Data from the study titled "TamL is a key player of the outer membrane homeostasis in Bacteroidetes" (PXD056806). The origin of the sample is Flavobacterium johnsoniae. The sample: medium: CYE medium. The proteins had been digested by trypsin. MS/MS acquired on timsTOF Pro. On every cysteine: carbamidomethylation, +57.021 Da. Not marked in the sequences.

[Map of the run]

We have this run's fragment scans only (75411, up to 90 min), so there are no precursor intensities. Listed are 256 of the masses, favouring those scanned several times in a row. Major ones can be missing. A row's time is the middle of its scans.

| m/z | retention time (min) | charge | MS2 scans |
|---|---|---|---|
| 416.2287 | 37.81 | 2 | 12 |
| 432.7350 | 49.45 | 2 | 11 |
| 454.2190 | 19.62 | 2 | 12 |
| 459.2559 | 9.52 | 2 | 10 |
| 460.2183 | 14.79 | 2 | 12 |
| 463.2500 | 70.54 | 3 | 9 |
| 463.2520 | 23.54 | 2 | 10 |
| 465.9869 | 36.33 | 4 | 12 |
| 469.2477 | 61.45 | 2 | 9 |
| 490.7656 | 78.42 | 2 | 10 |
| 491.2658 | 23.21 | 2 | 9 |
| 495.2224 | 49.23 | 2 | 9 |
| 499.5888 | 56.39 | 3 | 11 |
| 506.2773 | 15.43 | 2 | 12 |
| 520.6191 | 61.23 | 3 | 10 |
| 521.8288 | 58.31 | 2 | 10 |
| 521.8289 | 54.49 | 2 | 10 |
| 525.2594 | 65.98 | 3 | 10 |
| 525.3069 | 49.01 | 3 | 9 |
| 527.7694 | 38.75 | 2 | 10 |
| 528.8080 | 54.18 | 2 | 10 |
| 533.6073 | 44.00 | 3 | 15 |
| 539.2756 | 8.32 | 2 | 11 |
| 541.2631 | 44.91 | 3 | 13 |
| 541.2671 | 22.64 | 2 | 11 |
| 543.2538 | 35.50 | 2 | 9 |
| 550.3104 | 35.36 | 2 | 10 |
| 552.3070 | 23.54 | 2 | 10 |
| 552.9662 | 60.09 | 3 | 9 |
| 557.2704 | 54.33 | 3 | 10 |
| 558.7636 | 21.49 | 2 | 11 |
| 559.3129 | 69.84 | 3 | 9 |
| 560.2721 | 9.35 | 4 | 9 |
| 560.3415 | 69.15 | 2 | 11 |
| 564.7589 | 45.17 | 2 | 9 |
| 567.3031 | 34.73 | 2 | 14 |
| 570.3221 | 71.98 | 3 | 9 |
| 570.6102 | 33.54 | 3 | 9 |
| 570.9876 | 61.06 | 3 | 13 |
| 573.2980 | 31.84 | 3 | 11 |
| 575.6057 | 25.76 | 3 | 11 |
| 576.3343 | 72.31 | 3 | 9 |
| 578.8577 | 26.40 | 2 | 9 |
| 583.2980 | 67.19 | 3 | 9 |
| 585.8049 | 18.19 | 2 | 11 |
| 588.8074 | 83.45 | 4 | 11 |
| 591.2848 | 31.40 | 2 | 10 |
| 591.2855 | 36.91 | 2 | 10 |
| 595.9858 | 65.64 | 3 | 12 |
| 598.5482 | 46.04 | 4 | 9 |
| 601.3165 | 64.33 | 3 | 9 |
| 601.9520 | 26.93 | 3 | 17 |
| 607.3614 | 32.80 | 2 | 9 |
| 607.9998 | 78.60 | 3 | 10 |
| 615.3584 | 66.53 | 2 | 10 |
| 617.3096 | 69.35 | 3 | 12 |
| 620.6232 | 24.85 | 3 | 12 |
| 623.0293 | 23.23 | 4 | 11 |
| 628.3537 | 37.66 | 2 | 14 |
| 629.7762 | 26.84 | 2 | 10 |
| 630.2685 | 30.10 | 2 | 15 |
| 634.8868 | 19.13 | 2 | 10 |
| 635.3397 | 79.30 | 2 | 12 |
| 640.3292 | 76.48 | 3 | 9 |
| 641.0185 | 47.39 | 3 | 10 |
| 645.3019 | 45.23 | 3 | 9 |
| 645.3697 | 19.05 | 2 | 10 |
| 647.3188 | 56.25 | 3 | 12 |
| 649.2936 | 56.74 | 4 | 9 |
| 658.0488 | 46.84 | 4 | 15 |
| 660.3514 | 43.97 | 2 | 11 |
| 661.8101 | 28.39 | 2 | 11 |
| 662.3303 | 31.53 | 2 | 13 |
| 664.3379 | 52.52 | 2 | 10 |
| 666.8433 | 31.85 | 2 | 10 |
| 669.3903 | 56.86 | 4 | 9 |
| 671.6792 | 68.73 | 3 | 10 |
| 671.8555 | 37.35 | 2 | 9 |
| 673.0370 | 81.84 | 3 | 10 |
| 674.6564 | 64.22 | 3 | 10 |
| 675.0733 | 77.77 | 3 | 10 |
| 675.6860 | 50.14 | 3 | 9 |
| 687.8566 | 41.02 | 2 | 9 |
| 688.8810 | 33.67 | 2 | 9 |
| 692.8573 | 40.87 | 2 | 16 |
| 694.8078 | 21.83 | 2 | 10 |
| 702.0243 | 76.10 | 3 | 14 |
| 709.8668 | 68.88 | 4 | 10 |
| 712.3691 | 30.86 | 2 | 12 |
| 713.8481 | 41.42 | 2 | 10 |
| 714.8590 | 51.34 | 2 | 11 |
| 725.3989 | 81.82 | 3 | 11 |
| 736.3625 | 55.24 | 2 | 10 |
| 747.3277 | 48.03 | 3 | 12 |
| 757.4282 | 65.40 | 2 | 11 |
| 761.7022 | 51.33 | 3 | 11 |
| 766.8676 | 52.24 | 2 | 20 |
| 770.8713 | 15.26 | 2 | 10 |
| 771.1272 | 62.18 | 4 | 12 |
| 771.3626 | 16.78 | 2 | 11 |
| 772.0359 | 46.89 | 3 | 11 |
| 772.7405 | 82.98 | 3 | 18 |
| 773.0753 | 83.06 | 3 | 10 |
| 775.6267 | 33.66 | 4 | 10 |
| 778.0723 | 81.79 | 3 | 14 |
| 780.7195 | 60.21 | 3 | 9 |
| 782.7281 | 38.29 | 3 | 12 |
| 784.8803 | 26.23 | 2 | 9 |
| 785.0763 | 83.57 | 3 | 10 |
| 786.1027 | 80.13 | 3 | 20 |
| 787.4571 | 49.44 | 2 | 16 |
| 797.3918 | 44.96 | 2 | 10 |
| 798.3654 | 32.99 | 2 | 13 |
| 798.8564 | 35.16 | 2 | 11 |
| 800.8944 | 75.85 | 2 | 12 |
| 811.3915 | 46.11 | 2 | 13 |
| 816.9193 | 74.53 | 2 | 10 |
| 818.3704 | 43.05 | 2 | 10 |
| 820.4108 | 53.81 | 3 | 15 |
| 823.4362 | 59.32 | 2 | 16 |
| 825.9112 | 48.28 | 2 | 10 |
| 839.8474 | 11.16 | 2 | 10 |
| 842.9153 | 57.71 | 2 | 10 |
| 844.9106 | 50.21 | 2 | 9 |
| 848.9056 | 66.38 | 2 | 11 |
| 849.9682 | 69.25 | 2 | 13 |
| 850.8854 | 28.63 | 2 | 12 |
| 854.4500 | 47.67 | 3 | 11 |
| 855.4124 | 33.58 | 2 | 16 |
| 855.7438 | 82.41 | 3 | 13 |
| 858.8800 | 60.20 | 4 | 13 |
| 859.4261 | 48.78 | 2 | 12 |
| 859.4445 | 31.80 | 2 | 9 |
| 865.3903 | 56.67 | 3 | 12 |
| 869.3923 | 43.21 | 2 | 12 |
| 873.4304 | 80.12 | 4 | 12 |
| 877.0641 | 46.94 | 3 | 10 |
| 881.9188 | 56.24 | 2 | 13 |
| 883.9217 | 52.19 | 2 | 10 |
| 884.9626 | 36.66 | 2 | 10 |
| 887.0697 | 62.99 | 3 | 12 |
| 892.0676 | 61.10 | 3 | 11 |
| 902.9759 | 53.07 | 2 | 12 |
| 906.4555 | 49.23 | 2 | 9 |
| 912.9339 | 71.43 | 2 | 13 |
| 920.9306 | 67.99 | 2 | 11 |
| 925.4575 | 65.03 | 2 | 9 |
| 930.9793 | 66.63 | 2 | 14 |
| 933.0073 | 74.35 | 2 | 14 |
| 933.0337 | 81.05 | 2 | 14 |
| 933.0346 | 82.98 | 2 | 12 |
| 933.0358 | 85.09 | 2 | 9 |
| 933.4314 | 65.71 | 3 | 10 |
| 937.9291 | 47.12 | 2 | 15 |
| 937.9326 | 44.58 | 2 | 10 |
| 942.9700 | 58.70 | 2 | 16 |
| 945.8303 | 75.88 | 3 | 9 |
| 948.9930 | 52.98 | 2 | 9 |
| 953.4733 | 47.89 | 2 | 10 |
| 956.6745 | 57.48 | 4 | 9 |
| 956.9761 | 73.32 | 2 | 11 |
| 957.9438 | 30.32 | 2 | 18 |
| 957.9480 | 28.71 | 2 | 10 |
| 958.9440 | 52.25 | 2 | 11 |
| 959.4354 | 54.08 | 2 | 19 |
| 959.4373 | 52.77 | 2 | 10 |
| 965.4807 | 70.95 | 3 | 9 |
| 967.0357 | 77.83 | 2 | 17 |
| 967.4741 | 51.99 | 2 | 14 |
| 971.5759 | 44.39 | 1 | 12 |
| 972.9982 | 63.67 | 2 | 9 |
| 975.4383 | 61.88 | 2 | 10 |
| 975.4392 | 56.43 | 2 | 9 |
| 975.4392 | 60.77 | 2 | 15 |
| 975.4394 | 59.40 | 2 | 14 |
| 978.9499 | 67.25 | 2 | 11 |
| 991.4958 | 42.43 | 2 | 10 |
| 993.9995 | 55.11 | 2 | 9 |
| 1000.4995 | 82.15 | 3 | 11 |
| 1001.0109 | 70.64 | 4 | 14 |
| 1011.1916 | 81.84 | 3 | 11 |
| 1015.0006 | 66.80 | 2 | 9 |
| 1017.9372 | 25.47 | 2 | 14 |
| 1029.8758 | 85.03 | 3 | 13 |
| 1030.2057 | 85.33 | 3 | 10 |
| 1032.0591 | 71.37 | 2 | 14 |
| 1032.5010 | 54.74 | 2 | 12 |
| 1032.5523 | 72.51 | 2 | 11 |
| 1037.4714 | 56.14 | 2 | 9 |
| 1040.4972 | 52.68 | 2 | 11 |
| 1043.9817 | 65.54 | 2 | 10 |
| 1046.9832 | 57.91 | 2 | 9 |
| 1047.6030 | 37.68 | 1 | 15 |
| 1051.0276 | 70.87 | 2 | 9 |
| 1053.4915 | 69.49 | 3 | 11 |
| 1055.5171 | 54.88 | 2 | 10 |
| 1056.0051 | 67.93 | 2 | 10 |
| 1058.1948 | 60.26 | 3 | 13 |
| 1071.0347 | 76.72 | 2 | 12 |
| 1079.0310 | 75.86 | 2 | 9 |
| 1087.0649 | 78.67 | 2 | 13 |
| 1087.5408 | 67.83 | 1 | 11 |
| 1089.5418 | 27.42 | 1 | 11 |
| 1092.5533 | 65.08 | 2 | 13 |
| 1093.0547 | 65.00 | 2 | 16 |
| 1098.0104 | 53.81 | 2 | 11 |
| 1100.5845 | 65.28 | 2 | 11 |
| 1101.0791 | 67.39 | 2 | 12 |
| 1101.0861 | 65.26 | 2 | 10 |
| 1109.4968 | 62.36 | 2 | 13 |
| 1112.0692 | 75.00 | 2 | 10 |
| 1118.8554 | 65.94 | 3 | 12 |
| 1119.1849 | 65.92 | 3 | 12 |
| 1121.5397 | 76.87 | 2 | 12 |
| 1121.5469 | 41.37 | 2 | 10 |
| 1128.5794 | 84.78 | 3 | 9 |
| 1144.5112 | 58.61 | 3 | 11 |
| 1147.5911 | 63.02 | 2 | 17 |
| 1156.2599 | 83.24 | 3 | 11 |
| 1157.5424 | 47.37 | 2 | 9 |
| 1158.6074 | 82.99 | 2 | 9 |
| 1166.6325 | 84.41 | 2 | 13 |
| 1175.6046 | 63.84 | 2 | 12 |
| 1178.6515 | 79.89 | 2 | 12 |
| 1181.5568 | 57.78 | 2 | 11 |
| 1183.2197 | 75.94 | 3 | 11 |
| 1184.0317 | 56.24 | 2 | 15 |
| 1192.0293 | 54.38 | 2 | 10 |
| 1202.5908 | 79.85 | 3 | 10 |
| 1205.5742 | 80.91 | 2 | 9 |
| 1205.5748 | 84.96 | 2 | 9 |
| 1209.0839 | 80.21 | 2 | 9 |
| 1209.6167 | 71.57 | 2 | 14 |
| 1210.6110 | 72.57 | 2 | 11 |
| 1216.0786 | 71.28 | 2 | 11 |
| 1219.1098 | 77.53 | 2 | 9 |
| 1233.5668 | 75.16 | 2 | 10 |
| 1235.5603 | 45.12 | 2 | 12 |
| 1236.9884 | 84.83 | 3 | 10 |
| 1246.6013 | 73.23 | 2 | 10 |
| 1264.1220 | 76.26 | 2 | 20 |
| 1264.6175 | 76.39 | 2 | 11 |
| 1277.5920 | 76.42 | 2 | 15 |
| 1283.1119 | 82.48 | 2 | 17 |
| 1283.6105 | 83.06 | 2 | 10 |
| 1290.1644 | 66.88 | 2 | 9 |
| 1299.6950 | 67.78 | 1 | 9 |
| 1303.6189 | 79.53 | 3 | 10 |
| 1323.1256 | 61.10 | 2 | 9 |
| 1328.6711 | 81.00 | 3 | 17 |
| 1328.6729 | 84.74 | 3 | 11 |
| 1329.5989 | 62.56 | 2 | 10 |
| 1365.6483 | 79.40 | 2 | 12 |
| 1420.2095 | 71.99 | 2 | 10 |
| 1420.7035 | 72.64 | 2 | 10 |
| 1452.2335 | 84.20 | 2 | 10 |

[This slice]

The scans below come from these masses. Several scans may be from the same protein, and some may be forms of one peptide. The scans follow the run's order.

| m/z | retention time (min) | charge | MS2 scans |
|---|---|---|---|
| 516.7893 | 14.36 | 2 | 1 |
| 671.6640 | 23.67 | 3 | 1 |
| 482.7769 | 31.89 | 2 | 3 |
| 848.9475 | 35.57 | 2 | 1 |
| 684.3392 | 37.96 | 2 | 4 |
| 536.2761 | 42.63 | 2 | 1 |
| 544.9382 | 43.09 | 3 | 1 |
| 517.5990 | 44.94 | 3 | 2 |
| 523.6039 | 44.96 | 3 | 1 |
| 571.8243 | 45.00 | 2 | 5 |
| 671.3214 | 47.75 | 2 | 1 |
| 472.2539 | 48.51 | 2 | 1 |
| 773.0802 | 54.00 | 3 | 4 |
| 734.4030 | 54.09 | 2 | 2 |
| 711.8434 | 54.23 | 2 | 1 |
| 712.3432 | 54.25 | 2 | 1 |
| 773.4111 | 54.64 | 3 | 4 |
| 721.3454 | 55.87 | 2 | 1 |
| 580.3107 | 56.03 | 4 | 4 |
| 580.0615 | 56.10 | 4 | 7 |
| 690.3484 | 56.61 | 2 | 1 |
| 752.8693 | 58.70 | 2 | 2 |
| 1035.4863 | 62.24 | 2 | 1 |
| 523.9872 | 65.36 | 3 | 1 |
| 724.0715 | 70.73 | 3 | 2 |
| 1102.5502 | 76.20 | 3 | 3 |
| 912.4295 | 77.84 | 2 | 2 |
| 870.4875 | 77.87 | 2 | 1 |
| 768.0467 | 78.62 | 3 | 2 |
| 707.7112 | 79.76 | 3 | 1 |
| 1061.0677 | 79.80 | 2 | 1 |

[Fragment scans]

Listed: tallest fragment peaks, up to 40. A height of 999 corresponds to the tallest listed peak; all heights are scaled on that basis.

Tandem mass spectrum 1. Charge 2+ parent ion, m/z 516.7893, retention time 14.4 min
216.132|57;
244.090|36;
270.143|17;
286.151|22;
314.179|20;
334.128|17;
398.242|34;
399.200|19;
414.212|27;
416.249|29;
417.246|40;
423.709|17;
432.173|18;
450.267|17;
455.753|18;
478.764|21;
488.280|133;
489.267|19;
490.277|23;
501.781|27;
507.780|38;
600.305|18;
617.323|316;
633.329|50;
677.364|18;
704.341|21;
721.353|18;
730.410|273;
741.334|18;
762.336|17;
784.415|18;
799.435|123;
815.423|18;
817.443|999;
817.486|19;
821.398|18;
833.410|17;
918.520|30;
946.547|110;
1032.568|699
Hits:
1) SKSLEAIER: firm
Annotated peaks: b2 (216.13) | y2-H2O (286.15) | b4-H2O (398.24) | b4 (416.25) | y3 (417.25) | y4 (488.28) | prec-H2O++ (507.78) | y5-NH3 (600.31) | y5 (617.32) | y6 (730.41) | y7-H2O (799.44) | y7 (817.44) | prec (1032.57)

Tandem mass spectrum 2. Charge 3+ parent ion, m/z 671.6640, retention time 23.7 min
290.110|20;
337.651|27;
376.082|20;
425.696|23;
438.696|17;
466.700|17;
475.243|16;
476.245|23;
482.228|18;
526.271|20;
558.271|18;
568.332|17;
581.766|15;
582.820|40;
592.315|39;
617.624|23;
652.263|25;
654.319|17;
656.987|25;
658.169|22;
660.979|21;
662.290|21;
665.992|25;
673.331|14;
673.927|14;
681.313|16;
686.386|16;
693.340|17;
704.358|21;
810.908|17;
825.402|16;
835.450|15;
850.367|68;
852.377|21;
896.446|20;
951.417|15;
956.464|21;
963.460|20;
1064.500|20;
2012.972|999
Hits:
1) TGYREQDLTDNKVQSMK: good
Annotated peaks: b7++ (425.70) | y8++ (475.24) | b8++ (482.23) | y5 (592.32) | prec-NH3+++ (665.99) | b7 (850.37) | y16++ (956.46) | b8 (963.46) | b9 (1064.50) | prec (2012.97)

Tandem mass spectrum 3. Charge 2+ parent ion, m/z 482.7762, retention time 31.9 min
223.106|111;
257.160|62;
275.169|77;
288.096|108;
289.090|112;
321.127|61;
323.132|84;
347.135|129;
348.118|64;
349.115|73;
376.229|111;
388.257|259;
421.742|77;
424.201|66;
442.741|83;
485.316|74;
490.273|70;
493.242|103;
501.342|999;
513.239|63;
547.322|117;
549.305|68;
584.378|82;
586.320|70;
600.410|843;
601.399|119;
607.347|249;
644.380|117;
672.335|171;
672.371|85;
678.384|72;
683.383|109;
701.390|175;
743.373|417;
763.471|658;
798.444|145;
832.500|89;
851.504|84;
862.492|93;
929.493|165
Hits:
1) NSYVIIQK: firm
Annotated peaks: y2-H2O (257.16) | y2 (275.17) | b3-H2O (347.14) | b3-NH3 (348.12) | y3 (388.26) | y4 (501.34) | y5 (600.41) | b6-H2O (672.37) | y6 (763.47) | y7-H2O (832.50)

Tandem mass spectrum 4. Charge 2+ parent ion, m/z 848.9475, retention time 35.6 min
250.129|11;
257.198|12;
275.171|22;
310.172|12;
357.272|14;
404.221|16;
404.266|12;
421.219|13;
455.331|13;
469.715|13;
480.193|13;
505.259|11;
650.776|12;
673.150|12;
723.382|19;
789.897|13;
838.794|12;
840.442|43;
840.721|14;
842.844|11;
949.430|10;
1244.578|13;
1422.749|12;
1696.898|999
Hits:
1) KKVVEFQDFATEQK: good
Annotated peaks: b2 (257.20) | y2 (275.17) | y3 (404.22) | b4 (455.33) | y4 (505.26) | prec-NH3++ (840.44) | y8-NH3 (949.43) | b12 (1422.75) | prec (1696.90)

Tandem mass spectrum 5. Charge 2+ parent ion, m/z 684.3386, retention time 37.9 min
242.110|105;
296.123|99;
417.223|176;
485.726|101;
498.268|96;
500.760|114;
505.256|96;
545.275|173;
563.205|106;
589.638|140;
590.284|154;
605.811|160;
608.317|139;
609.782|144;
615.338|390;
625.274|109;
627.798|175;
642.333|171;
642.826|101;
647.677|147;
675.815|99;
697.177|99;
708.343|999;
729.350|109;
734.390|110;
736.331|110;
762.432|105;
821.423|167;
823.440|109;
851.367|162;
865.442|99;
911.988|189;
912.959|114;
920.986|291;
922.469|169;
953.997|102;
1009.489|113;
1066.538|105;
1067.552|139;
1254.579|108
Hits:
1) IGMGSTIYQGANR: firm
Annotated peaks: y4 (417.22) | y9++ (505.26) | y5 (545.28) | y11-H2O++ (590.28) | y12++ (627.80) | b7-H2O (642.33) | prec-NH3++ (675.82) | y6 (708.34) | y7 (821.42) | y8 (922.47) | y9 (1009.49) | y10 (1066.54) | y12 (1254.58)

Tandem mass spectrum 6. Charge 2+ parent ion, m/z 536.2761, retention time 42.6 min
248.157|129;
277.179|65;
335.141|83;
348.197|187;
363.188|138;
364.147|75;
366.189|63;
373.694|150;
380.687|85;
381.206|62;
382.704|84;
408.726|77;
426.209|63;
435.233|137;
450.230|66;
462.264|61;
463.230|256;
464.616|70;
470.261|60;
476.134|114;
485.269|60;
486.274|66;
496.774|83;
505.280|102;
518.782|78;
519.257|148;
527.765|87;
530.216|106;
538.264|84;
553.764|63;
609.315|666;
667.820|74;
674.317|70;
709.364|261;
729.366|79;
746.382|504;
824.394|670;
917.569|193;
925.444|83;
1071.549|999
Hits:
1) DPLHFVDTK: firm
Annotated peaks: y2 (248.16) | y3 (363.19) | y6++ (373.69) | a4 (435.23) | y4 (462.26) | b4 (463.23) | prec-NH3++ (527.77) | y5 (609.32) | b6 (709.36) | y6-NH3 (729.37) | y6 (746.38) | b7 (824.39) | b8 (925.44) | prec (1071.55)

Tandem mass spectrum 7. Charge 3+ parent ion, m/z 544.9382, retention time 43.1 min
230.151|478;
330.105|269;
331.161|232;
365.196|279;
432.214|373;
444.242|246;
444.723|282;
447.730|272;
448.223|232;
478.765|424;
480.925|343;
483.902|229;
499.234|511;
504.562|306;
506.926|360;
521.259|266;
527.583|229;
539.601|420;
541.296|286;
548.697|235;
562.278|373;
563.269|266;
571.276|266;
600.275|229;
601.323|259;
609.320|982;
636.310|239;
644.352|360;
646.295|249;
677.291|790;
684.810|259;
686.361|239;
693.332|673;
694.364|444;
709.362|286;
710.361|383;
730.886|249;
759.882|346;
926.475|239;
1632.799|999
Hits:
1) NMTSKDPLHFVDTK: good
Annotated peaks: y2-H2O (230.15) | int. SKD (331.16) | y4-H2O (444.24) | int. MTSK (448.22) | y8++ (478.77) | y13+++ (506.93) | y5 (609.32) | b6 (677.29) | b12-NH3++ (684.81) | b12++ (693.33) | y12++ (694.36) | int. PLHFVD (709.36) | y13++ (759.88) | prec (1632.80)

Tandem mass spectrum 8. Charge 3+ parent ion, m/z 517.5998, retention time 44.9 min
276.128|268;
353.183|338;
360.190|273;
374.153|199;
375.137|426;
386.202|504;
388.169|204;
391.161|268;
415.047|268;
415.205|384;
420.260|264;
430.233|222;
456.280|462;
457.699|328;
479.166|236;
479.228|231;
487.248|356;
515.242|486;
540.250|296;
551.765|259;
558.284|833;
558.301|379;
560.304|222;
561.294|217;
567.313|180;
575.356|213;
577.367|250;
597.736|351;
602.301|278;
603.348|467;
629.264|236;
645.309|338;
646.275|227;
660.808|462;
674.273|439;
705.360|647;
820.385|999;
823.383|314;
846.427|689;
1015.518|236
Hits:
1) KVVEFQDFATE[-18.0106]QK: tentative
2) KVVEFQDFAT[-18.0106]EQK: speculative
Annotated peaks (first sequence): y6++ (353.18) | y3 (386.20) | int. FQD (391.16) | b7-NH3++ (415.21) | b4 (456.28) | y4 (487.25) | y5 (558.28) | a5 (575.36) | b5 (603.35) | y6 (705.36) | y7 (820.39) | b7 (846.43)

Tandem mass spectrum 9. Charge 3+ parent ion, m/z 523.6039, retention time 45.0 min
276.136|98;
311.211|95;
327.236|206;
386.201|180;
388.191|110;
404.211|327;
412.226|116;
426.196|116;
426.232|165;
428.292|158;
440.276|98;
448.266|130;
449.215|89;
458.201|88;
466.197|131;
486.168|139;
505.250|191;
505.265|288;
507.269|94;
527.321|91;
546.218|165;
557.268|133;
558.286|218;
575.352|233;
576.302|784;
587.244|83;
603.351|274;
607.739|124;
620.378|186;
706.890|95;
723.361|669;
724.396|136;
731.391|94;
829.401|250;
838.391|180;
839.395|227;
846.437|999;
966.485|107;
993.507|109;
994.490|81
Relative to scan 4, the neutral mass is about 128.09 Da lighter. Recurring here: that scan's y3 and y4. Moved by the same mass: that scan's b4 to 327.24 (b3 here).
Hits:
1) KVVEFQDFATEQK: firm
Annotated peaks: int. FQ (276.14) | b3 (327.24) | y3-H2O (386.20) | y3 (404.21) | y4 (505.27) | y9++ (557.27) | y5-H2O (558.29) | a5 (575.35) | y5 (576.30) | b5 (603.35) | y6 (723.36) | b7-NH3 (829.40) | y7 (838.39) | b7 (846.44) | b8 (993.51)

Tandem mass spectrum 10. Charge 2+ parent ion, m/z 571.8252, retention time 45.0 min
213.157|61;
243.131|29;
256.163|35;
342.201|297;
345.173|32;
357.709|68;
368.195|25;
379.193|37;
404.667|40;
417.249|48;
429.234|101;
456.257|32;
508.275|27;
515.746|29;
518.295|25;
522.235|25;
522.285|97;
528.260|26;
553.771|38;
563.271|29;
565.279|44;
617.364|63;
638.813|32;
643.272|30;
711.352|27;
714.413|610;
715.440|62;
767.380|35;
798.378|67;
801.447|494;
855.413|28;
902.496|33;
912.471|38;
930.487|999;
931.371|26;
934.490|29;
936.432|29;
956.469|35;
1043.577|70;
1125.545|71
Hits:
1) VIESPVTIER: firm
Annotated peaks: b2 (213.16) | b3 (342.20) | y6++ (357.71) | y3 (417.25) | b4 (429.23) | b5-H2O (508.28) | y4 (518.30) | y9++ (522.29) | y5 (617.36) | y6 (714.41) | y7 (801.45) | y8-H2O (912.47) | y8 (930.49) | y9 (1043.58)

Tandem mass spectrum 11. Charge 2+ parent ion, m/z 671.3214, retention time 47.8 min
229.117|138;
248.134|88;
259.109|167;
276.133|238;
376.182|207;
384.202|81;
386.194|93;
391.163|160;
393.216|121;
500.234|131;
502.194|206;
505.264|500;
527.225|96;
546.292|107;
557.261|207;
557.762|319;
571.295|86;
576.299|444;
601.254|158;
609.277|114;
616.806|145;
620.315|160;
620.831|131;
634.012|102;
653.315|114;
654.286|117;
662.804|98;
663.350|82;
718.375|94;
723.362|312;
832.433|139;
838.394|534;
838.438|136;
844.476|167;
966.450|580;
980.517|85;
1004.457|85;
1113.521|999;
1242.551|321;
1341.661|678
Relative to scan 9, the neutral mass is about 227.16 Da lighter. Recurring here: that scan's y4, y5, y6, y7 and y9++. Shifted by that mass: scan 9's b5 to 376.18 (b3 here).
Hits:
1) VEFQDFATEQK: firm
Annotated peaks: b2 (229.12) | int. FQ (276.13) | b3 (376.18) | int. FQD (391.16) | y4 (505.26) | y9++ (557.26) | y5 (576.30) | b5-H2O (601.25) | prec-NH3++ (662.80) | y6 (723.36) | y7 (838.39) | y8 (966.45) | y9 (1113.52) | y10 (1242.55)

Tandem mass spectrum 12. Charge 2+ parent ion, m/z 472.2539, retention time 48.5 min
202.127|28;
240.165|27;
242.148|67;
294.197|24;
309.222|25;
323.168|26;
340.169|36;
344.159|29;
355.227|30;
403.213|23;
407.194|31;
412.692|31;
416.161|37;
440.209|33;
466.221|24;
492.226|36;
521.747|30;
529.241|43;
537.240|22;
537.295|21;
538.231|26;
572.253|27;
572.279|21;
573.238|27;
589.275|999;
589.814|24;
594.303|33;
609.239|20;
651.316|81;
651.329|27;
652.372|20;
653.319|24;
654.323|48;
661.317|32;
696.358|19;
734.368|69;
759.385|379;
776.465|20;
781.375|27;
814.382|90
Hits:
1) ALGIPMADR: firm
Annotated peaks: b3 (242.15) | y3-NH3 (344.16) | b4 (355.23) | y4 (492.23) | y5-NH3 (572.25) | y5 (589.28) | y7 (759.39)

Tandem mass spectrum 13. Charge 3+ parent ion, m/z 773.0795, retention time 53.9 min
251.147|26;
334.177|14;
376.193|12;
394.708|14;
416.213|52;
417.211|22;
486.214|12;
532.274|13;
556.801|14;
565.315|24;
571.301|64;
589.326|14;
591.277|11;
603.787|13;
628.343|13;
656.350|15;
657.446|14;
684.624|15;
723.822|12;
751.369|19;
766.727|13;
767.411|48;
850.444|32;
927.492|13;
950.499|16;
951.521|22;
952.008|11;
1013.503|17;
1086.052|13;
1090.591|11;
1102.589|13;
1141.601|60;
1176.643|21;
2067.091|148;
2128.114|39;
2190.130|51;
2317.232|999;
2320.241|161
Hits:
1) HITVNGEVVNIPSYHLKPGDK: good
Annotated peaks: b2 (251.15) | b7++ (376.19) | y4 (416.21) | b8-NH3++ (417.21) | b10++ (532.27) | b5 (565.32) | y10++ (571.30) | b12-H2O++ (628.34) | b7 (751.37) | prec-NH3+++ (767.41) | b8 (850.44) | b17++ (951.52) | b20++ (1086.05) | y20++ (1090.59) | y10 (1141.60) | b11 (1176.64) | y19 (2067.09) | prec (2317.23)

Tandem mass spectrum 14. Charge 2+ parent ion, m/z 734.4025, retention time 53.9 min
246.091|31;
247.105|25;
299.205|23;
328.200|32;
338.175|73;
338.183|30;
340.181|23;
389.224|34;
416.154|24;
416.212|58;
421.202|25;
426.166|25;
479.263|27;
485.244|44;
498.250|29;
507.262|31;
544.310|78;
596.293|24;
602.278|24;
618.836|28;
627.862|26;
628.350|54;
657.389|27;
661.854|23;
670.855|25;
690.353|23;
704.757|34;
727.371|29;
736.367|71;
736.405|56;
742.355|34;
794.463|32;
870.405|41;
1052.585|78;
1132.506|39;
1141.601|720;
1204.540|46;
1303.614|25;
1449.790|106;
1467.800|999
Hits:
1) VNIPSYHLKPGDK: firm
Annotated peaks: a3 (299.21) | y4 (416.21) | y8++ (479.26) | y5 (544.31) | y11-H2O++ (618.84) | y6 (657.39) | y7 (794.46) | b9 (1052.59) | y10 (1141.60) | prec (1467.80)

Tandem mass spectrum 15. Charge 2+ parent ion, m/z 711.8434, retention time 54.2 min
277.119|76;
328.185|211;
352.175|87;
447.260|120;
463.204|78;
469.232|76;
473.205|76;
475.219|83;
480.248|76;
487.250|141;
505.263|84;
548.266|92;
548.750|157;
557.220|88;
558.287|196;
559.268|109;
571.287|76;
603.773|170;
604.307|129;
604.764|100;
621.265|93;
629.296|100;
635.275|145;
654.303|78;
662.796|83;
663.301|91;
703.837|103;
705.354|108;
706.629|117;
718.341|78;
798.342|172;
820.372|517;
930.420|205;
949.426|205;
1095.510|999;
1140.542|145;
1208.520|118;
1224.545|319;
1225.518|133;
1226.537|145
Hits:
1) VVEFQDFAT[-18.0106]EQK: fair
2) VVEFQDFATE[-18.0106]QK: speculative
Annotated peaks (first sequence): int. EF (277.12) | b3 (328.19) | y4-H2O (469.23) | y4 (487.25) | y9++ (548.27) | y5 (558.29) | y10-H2O++ (603.77) | y6 (705.35) | b6 (718.34) | y7 (820.37) | y8-H2O (930.42) | y9 (1095.51) | y10 (1224.55)

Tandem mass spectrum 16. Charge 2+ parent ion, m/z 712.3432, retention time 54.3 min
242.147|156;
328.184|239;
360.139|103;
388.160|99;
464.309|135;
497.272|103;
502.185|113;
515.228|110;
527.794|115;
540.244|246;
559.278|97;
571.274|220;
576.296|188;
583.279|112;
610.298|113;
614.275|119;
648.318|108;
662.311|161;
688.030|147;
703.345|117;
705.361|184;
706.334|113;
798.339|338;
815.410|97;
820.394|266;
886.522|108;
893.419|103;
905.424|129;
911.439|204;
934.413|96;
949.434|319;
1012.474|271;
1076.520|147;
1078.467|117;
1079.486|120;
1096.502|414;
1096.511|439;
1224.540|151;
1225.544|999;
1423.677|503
Hits:
1) VVEFQDFATEQ[-17.0265]K: speculative
2) VVEFQ[-17.0265]DFATEQK: speculative
Annotated peaks (first sequence): b3 (328.18) | y9-NH3++ (540.24) | y5 (559.28) | prec-H2O++ (703.35) | y6 (706.33) | y8 (949.43) | y9-NH3 (1079.49) | y9 (1096.50) | y10 (1225.54) | prec (1423.68)

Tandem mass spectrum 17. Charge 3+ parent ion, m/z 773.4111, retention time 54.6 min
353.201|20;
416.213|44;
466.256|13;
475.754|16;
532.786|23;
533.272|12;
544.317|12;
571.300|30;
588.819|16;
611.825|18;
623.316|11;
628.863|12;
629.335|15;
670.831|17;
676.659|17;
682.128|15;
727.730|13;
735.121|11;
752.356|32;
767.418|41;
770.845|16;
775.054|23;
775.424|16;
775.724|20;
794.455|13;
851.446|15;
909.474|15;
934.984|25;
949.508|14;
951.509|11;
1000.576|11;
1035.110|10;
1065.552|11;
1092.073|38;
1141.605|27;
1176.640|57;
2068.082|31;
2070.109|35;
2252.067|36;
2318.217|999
Against scan 13, the neutral mass is about 0.99 Da heavier. Shared peaks include that scan's y4, y10 and y10++. Shifted by that mass: scan 13's b7 to 752.36, y19 to 2068.08.
Hits:
1) HITVN[+0.9840]GEVVNIPSYHLKPGDK: fair
2) HITVNGEVVNIPSYHLKPGDK with an M+1 precursor: speculative
Annotated peaks (first sequence): y4 (416.21) | b9++ (475.75) | y5 (544.32) | y10++ (571.30) | b6 (623.32) | b12-NH3++ (629.34) | y20+++ (727.73) | b7 (752.36) | prec-H2O+++ (767.42) | y14-NH3++ (775.42) | y7 (794.46) | y10 (1141.61) | y19 (2068.08) | prec (2318.22)

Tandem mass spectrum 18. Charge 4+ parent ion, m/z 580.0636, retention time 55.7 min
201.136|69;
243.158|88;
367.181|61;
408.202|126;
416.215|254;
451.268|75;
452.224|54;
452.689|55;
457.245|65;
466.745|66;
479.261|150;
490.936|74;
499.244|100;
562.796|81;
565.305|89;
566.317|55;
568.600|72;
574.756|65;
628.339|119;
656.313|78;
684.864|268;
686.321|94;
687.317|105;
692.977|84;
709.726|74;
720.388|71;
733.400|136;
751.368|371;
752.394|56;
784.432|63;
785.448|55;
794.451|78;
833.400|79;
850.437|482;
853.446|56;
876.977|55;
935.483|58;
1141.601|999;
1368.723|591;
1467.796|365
Same neutral mass as scan 13, at another charge, but 2 min later. Shared peaks include that scan's b5, b7, b8, y4 and y10.
Hits:
1) HITVNGEVVNIPSYHLKPGDK: good
Annotated peaks: b7-H2O++ (367.18) | y4 (416.22) | b4 (451.27) | b9-NH3++ (466.75) | y8++ (479.26) | y10-NH3++ (562.80) | b5 (565.31) | b12-H2O++ (628.34) | y12++ (684.86) | b7 (751.37) | y7 (794.45) | b8-NH3 (833.40) | b8 (850.44) | y16++ (876.98) | y10 (1141.60) | y12 (1368.72) | y13 (1467.80)

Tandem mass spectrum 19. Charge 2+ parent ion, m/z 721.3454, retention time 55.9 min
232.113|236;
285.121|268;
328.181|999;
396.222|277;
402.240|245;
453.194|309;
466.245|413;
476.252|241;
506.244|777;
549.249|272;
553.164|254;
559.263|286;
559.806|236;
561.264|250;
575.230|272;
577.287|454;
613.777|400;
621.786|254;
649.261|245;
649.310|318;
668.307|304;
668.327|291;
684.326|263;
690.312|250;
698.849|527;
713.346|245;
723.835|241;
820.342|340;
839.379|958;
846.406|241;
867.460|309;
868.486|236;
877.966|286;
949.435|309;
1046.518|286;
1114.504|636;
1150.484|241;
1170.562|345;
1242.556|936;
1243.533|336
Hits:
1) VVEFQDFATEQ[+0.9840]K: fair
Annotated peaks: b3 (328.18) | y4 (506.24) | y9-NH3++ (549.25) | y5-H2O (559.26) | y5 (577.29) | y7 (839.38) | y8-H2O (949.44) | y9 (1114.50) | y10 (1243.53)

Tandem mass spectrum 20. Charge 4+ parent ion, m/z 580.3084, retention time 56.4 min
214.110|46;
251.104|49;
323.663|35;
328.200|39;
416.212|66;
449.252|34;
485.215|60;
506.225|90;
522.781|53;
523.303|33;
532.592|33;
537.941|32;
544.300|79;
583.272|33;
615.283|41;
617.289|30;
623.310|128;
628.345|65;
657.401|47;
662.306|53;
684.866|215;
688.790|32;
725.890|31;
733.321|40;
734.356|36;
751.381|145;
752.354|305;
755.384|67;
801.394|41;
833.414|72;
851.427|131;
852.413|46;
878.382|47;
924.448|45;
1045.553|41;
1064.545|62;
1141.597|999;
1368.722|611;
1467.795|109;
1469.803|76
Against scan 18, this peptide measures about 0.98 Da heavier. The peaks in common include that scan's y4, y10, y12, y12++ and y13. Shifted by that mass: scan 18's b7 to 752.35, b8 to 851.43.
Hits:
1) HITVN[+0.9840]GEVVNIPSYHLKPGDK: good
Annotated peaks: int. SY (251.10) | y4 (416.21) | int. PSYH (485.22) | y9++ (522.78) | y5 (544.30) | b6 (623.31) | y6 (657.40) | y12++ (684.87) | y13-NH3++ (725.89) | b7-H2O (734.36) | b7 (752.35) | b8-H2O (833.41) | b8 (851.43) | b10 (1064.55) | y10 (1141.60) | y12 (1368.72) | y13 (1467.80)

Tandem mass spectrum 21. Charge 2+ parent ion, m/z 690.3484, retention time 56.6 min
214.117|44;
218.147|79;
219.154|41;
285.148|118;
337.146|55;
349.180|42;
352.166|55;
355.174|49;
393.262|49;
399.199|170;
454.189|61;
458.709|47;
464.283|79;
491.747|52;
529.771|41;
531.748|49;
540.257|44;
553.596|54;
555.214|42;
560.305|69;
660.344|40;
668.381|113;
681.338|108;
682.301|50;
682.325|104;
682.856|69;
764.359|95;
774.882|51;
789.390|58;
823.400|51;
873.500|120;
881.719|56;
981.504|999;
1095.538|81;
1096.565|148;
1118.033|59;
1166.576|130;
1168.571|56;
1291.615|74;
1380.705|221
Hits:
1) VNANPTDGFFVAK: firm
Annotated peaks: b2 (214.12) | y2 (218.15) | int. GFF (352.17) | b4 (399.20) | y4 (464.28) | y6 (668.38) | prec-H2O++ (681.34) | y9 (981.50) | y10 (1095.54) | y11 (1166.58)

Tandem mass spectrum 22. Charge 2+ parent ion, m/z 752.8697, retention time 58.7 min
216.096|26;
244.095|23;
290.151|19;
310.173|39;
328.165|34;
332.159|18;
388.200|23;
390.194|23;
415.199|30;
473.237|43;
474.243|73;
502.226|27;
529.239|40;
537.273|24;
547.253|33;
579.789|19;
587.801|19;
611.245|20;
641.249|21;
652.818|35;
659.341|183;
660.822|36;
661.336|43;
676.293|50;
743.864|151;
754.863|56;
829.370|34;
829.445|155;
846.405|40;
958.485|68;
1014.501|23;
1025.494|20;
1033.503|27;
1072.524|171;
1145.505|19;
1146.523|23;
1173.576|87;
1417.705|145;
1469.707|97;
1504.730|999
Hits:
1) SPFTNEGISVYYK: firm
Annotated peaks: int. TN (216.10) | y2 (310.17) | b3 (332.16) | b4-H2O (415.20) | y3 (473.24) | b5-H2O (529.24) | b5 (547.25) | y5 (659.34) | y11++ (660.82) | b6 (676.29) | prec-H2O++ (743.86) | b8-NH3 (829.37) | y7 (829.45) | b8 (846.41) | y8 (958.49) | b10-H2O (1014.50) | y9 (1072.52) | y10 (1173.58) | y12 (1417.71) | prec (1504.73)

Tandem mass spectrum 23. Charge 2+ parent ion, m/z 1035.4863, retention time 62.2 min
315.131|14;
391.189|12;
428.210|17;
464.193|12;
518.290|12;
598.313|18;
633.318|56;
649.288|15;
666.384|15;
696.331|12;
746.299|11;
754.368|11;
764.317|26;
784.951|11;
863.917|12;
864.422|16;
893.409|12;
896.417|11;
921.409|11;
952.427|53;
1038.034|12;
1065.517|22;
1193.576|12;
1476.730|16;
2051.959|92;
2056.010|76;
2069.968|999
Hits:
1) EVDGYEALQLGFDDKNEK: good
Annotated peaks: y4 (518.29) | y5 (633.32) | b7-H2O (746.30) | b7 (764.32) | y15++ (863.92) | y15++ isotope (864.42) | y8 (952.43) | y9 (1065.52) | y10 (1193.58) | prec (2069.97)

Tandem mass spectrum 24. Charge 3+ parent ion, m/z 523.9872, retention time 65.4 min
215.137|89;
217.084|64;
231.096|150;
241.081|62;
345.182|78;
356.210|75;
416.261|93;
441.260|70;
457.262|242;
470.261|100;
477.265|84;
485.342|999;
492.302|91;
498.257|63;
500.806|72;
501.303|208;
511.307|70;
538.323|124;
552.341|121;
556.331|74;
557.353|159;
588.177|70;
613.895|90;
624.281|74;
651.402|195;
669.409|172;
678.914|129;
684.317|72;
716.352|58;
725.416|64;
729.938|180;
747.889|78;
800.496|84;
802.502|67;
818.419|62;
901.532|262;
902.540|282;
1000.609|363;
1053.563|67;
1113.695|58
Hits:
1) LTELIVTDSIPLKK: firm
Annotated peaks: b2 (215.14) | int. TD (217.08) | int. TE (231.10) | b4 (457.26) | y4 (485.34) | y9-NH3++ (492.30) | y9++ (500.81) | b5-H2O (552.34) | y10++ (557.35) | y11++ (613.90) | b6-H2O (651.40) | b6 (669.41) | y7 (800.50) | y8 (901.53) | y8 isotope (902.54) | y9 (1000.61) | y10 (1113.70)

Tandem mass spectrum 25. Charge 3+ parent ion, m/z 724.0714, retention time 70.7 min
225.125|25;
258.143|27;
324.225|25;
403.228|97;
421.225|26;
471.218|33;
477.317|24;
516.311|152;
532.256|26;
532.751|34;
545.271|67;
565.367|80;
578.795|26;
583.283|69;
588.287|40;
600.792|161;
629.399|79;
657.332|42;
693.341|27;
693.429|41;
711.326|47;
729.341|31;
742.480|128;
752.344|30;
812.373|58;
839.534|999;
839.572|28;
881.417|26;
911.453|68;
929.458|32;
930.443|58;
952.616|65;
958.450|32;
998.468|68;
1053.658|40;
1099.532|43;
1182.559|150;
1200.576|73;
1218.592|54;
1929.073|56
Hits:
1) EIDGGKETVSTTLPLIIGAQK: good
Annotated peaks: b2-H2O (225.13) | y2-NH3 (258.14) | int. LPL (324.23) | y4 (403.23) | y5 (516.31) | int. PLIIGA (565.37) | b12-H2O++ (600.79) | y6 (629.40) | b13-H2O++ (657.33) | b7-H2O (711.33) | b7 (729.34) | y7 (742.48) | b8-H2O (812.37) | y8 (839.53) | b9-H2O (911.45) | b9 (929.46) | y9 (952.62) | b10-H2O (998.47) | y10 (1053.66) | b11-H2O (1099.53) | b12-H2O (1200.58) | b12 (1218.59)

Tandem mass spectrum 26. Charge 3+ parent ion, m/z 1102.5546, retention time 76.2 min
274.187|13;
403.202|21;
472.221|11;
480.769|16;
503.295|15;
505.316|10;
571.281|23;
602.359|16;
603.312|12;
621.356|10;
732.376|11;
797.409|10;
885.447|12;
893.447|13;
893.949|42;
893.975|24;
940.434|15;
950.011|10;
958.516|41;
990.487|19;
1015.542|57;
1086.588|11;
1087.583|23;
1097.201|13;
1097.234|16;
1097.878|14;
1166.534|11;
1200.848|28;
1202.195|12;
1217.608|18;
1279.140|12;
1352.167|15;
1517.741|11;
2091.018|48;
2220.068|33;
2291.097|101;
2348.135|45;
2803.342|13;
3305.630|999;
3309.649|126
Hits:
1) IGMTSIFDENGKNIPCTVIEAGPCVVTQVR: good
Annotated peaks: y2 (274.19) | b4 (403.20) | b5-H2O (472.22) | y4 (503.30) | y5 (602.36) | b6 (603.31) | b7-H2O (732.38) | y16++ (893.45) | y17++ (950.01) | y8 (958.52) | y9 (1015.54) | y10 (1086.59) | y24++ (1352.17) | b19 (2091.02) | b20 (2220.07) | b21 (2291.10) | b22 (2348.14) | b26 (2803.34) | prec (3305.63)

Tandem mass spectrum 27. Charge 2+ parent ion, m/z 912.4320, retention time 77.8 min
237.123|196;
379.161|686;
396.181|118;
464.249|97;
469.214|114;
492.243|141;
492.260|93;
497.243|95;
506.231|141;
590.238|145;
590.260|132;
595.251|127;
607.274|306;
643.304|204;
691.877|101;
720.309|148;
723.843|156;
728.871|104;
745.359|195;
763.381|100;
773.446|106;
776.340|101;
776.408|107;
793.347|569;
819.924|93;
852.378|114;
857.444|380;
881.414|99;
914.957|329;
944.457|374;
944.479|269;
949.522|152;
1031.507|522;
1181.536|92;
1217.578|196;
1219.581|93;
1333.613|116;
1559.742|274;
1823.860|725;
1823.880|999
Hits:
1) TYNIDWSSITFSDFK: firm
Annotated peaks: a2 (237.12) | b3 (379.16) | a4 (464.25) | b4 (492.24) | b5-NH3 (590.24) | b5 (607.27) | y5 (643.30) | b6-NH3 (776.34) | b6 (793.35) | y7 (857.44) | y8 (944.48) | y9 (1031.51) | b10 (1181.54) | y10 (1217.58) | y13 (1559.74)

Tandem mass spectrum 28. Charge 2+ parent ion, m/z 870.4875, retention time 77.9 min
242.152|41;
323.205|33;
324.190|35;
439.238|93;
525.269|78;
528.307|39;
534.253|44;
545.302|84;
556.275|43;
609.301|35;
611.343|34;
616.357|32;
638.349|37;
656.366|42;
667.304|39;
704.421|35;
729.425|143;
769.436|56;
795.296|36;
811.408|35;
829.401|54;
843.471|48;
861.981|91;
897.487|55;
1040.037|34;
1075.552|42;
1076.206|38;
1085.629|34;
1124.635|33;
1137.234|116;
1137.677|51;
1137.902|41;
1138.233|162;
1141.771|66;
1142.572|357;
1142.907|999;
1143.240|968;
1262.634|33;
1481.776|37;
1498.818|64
Hits:
1) QIVDSILQNIANGNLK: good
Annotated peaks: b2 (242.15) | b3-H2O (323.21) | b3-NH3 (324.19) | b5-H2O (525.27) | y5 (545.30) | b6-H2O (638.35) | b6 (656.37) | y7 (729.43) | b7 (769.44) | y8 (843.47) | prec-NH3++ (861.98) | b8 (897.49) | b10 (1124.64) | y14-NH3 (1481.78) | y14 (1498.82)

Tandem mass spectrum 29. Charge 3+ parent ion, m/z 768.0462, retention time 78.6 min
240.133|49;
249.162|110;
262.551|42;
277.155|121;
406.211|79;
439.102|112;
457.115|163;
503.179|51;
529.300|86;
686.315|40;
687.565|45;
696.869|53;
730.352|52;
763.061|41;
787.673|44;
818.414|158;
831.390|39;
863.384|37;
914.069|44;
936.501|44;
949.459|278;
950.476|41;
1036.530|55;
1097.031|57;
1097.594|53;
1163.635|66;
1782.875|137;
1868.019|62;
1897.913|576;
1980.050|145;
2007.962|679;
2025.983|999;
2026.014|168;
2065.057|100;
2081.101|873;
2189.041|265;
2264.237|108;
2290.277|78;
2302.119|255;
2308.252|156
Hits:
1) IYQDFENDIYNALKEGLEK: good
Annotated peaks: a2 (249.16) | b2 (277.16) | y12++ (696.87) | y18+++ (730.35) | y14++ (818.41) | y16++ (949.46) | y15 (1782.88) | y16 (1897.91) | y17-H2O (2007.96) | y17 (2025.98) | y18 (2189.04) | prec (2302.12)

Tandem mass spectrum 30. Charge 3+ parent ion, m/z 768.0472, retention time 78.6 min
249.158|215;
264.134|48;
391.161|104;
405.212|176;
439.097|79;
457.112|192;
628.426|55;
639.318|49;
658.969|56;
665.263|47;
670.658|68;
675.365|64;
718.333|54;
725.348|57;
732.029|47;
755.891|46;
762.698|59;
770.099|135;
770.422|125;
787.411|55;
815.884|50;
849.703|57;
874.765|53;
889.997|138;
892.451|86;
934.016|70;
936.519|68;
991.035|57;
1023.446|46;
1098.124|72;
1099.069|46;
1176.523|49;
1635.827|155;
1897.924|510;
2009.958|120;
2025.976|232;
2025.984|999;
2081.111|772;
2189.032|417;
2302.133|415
Same precursor as scan 29 and at about the same time. Shared peaks include scan 29's y16, y17 and y18.
Hits:
1) IYQDFENDIYNALKEGLEK: tentative
Annotated peaks: a2 (249.16) | int. QDF (391.16) | b3 (405.21) | y14 (1635.83) | y16 (1897.92) | b17-NH3 (2009.96) | y17 (2025.98) | y18 (2189.03) | prec (2302.13)

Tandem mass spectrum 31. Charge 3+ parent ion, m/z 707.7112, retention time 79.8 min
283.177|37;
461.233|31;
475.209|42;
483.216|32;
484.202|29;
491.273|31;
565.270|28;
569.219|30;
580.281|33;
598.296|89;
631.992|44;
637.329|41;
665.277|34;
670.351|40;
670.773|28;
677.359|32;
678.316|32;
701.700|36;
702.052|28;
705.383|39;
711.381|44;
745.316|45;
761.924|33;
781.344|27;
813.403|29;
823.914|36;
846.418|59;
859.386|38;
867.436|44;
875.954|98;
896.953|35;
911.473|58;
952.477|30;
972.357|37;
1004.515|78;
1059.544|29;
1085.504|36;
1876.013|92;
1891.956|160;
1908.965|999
Hits:
1) LVSADNLDELINLLHNEAK: good
Annotated peaks: y4 (461.23) | y5-H2O (580.28) | y5 (598.30) | prec-H2O+++ (701.70) | y6 (711.38) | y15-NH3++ (867.44) | y15++ (875.95) | y16++ (911.47) | y18++ (1004.52) | y17-NH3 (1891.96) | y17 (1908.97)

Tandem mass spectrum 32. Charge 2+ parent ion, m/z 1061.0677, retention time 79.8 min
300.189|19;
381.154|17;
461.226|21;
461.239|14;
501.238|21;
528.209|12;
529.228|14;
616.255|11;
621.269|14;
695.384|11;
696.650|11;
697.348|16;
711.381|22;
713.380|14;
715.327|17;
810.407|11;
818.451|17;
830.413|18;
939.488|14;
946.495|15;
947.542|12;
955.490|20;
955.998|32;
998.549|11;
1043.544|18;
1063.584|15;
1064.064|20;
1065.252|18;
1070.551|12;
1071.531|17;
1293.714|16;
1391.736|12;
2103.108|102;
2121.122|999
Hits:
1) LVSADNLDELINLLHNEAK: good
Annotated peaks: b3 (300.19) | y4 (461.24) | b7-H2O (695.38) | y6 (711.38) | b7 (713.38) | b8-H2O (810.41) | y14++ (818.45) | b10 (1070.55) | y11 (1293.71) | y12-NH3 (1391.74) | prec (2121.12)

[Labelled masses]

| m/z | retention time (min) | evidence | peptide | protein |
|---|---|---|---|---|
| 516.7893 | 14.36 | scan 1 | SKSLEAIER | rpsD |
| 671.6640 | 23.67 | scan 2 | TGYREQDLTDNKVQSMK | TonB-dependent receptor (A5FLQ6) |
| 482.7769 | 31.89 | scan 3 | NSYVIIQK | rplC |
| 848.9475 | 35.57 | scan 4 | KKVVEFQDFATEQK | rplC |
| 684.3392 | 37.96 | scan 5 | IGMGSTIYQGANR | TonB-dependent receptor (A5FLQ6) |
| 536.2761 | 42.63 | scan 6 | DPLHFVDTK | accD |
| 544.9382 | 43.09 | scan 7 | NMTSKDPLHFVDTK | accD |
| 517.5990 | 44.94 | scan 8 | KVVEFQDFATE[-18.0106]QK (site uncertain) | rplC |
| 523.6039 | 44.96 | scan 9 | KVVEFQDFATEQK | rplC |
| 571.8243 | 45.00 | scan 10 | VIESPVTIER | TonB-dependent receptor (A5FLQ6) |
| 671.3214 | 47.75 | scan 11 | VEFQDFATEQK | rplC |
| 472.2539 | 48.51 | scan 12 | ALGIPMADR | DNA polymerase-3 subunit epsilon (A0A1M5MCA9) |
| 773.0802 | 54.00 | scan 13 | HITVNGEVVNIPSYHLKPGDK | rpsD |
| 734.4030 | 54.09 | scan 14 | VNIPSYHLKPGDK | rpsD |
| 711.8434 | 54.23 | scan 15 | VVEFQDFAT[-18.0106]EQK (site uncertain) | rplC |
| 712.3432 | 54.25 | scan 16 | VVEFQDFATEQ[-17.0265]K (only a guess) | rplC, if the peptide is right |
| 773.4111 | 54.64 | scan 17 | HITVN[+0.9840]GEVVNIPSYHLKPGDK (uncertain) | rpsD, if the peptide is right |
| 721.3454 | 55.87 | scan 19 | VVEFQDFATEQ[+0.9840]K (uncertain) | rplC, if the peptide is right |
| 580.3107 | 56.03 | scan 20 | HITVN[+0.9840]GEVVNIPSYHLKPGDK | rpsD |
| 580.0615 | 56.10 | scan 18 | HITVNGEVVNIPSYHLKPGDK | rpsD |
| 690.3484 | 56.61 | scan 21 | VNANPTDGFFVAK | Electron transfer flavoprotein subunit beta (A5FJW1) |
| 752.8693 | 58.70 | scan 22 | SPFTNEGISVYYK | TonB-dependent receptor (A5FLQ6) |
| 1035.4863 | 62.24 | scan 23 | EVDGYEALQLGFDDKNEK | rplC |
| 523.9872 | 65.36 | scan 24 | LTELIVTDSIPLKK | ribose-phosphate diphosphokinase (A0A1M6Q1E4) |
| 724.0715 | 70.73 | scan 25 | EIDGGKETVSTTLPLIIGAQK | Electron transfer flavoprotein subunit beta (A5FJW1) |
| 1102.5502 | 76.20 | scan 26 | IGMTSIFDENGKNIPCTVIEAGPCVVTQVR | rplC |
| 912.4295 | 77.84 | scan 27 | TYNIDWSSITFSDFK | Hypothetical lipoprotein (A5FHJ6) |
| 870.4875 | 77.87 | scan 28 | QIVDSILQNIANGNLK | Transcriptional regulator, GntR family (A0A1M6Z887) |
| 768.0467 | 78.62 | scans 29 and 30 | IYQDFENDIYNALKEGLEK | Transcriptional regulator, GntR family (A0A1M6Z887) |
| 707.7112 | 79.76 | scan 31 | LVSADNLDELINLLHNEAK | Electron transfer flavoprotein subunit beta (A5FJW1) |
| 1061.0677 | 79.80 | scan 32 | LVSADNLDELINLLHNEAK | Electron transfer flavoprotein subunit beta (A5FJW1) |

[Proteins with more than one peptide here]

- Scans 1, 13, 14, 18 and 20: 3 peptides of Small ribosomal subunit protein uS4 (rpsD, A5FN16). These scans cover residues 119-139 and 146-154 of its 201 residues. Scan 17 may belong here too.
- Scans 2, 5, 10 and 22: 4 peptides of TonB-dependent receptor (Fjoh_0821, A5FLQ6). These scans cover residues 113-122, 229-241, 328-344 and 366-378 of its 929 residues.
- Scans 3, 4, 8, 9, 11, 15, 23 and 26: 7 peptides of Large ribosomal subunit protein uL3 (rplC, A5FMY1). These scans cover residues 9-38, 41-58, 77-90 and 198-205 of its 205 residues. Scans 16 and 19 may belong here too.
- Scans 6 and 7: 2 peptides of Acetyl-coenzyme A carboxylase carboxyl transferase subunit beta (accD, A5FJY2). These scans cover residues 77-90 of its 284 residues.
- Scans 21, 25, 31 and 32: 3 peptides of Electron transfer flavoprotein subunit beta (Fjoh_1474, A5FJW1). These scans cover residues 85-97, 156-176 and 228-246 of its 248 residues.
- Scans 28 and 29: 2 peptides of Transcriptional regulator, GntR family (SAMN05444388_11287, A0A1M6Z887). These scans cover residues 18-33 and 192-210 of its 346 residues. Scan 30 may belong here too.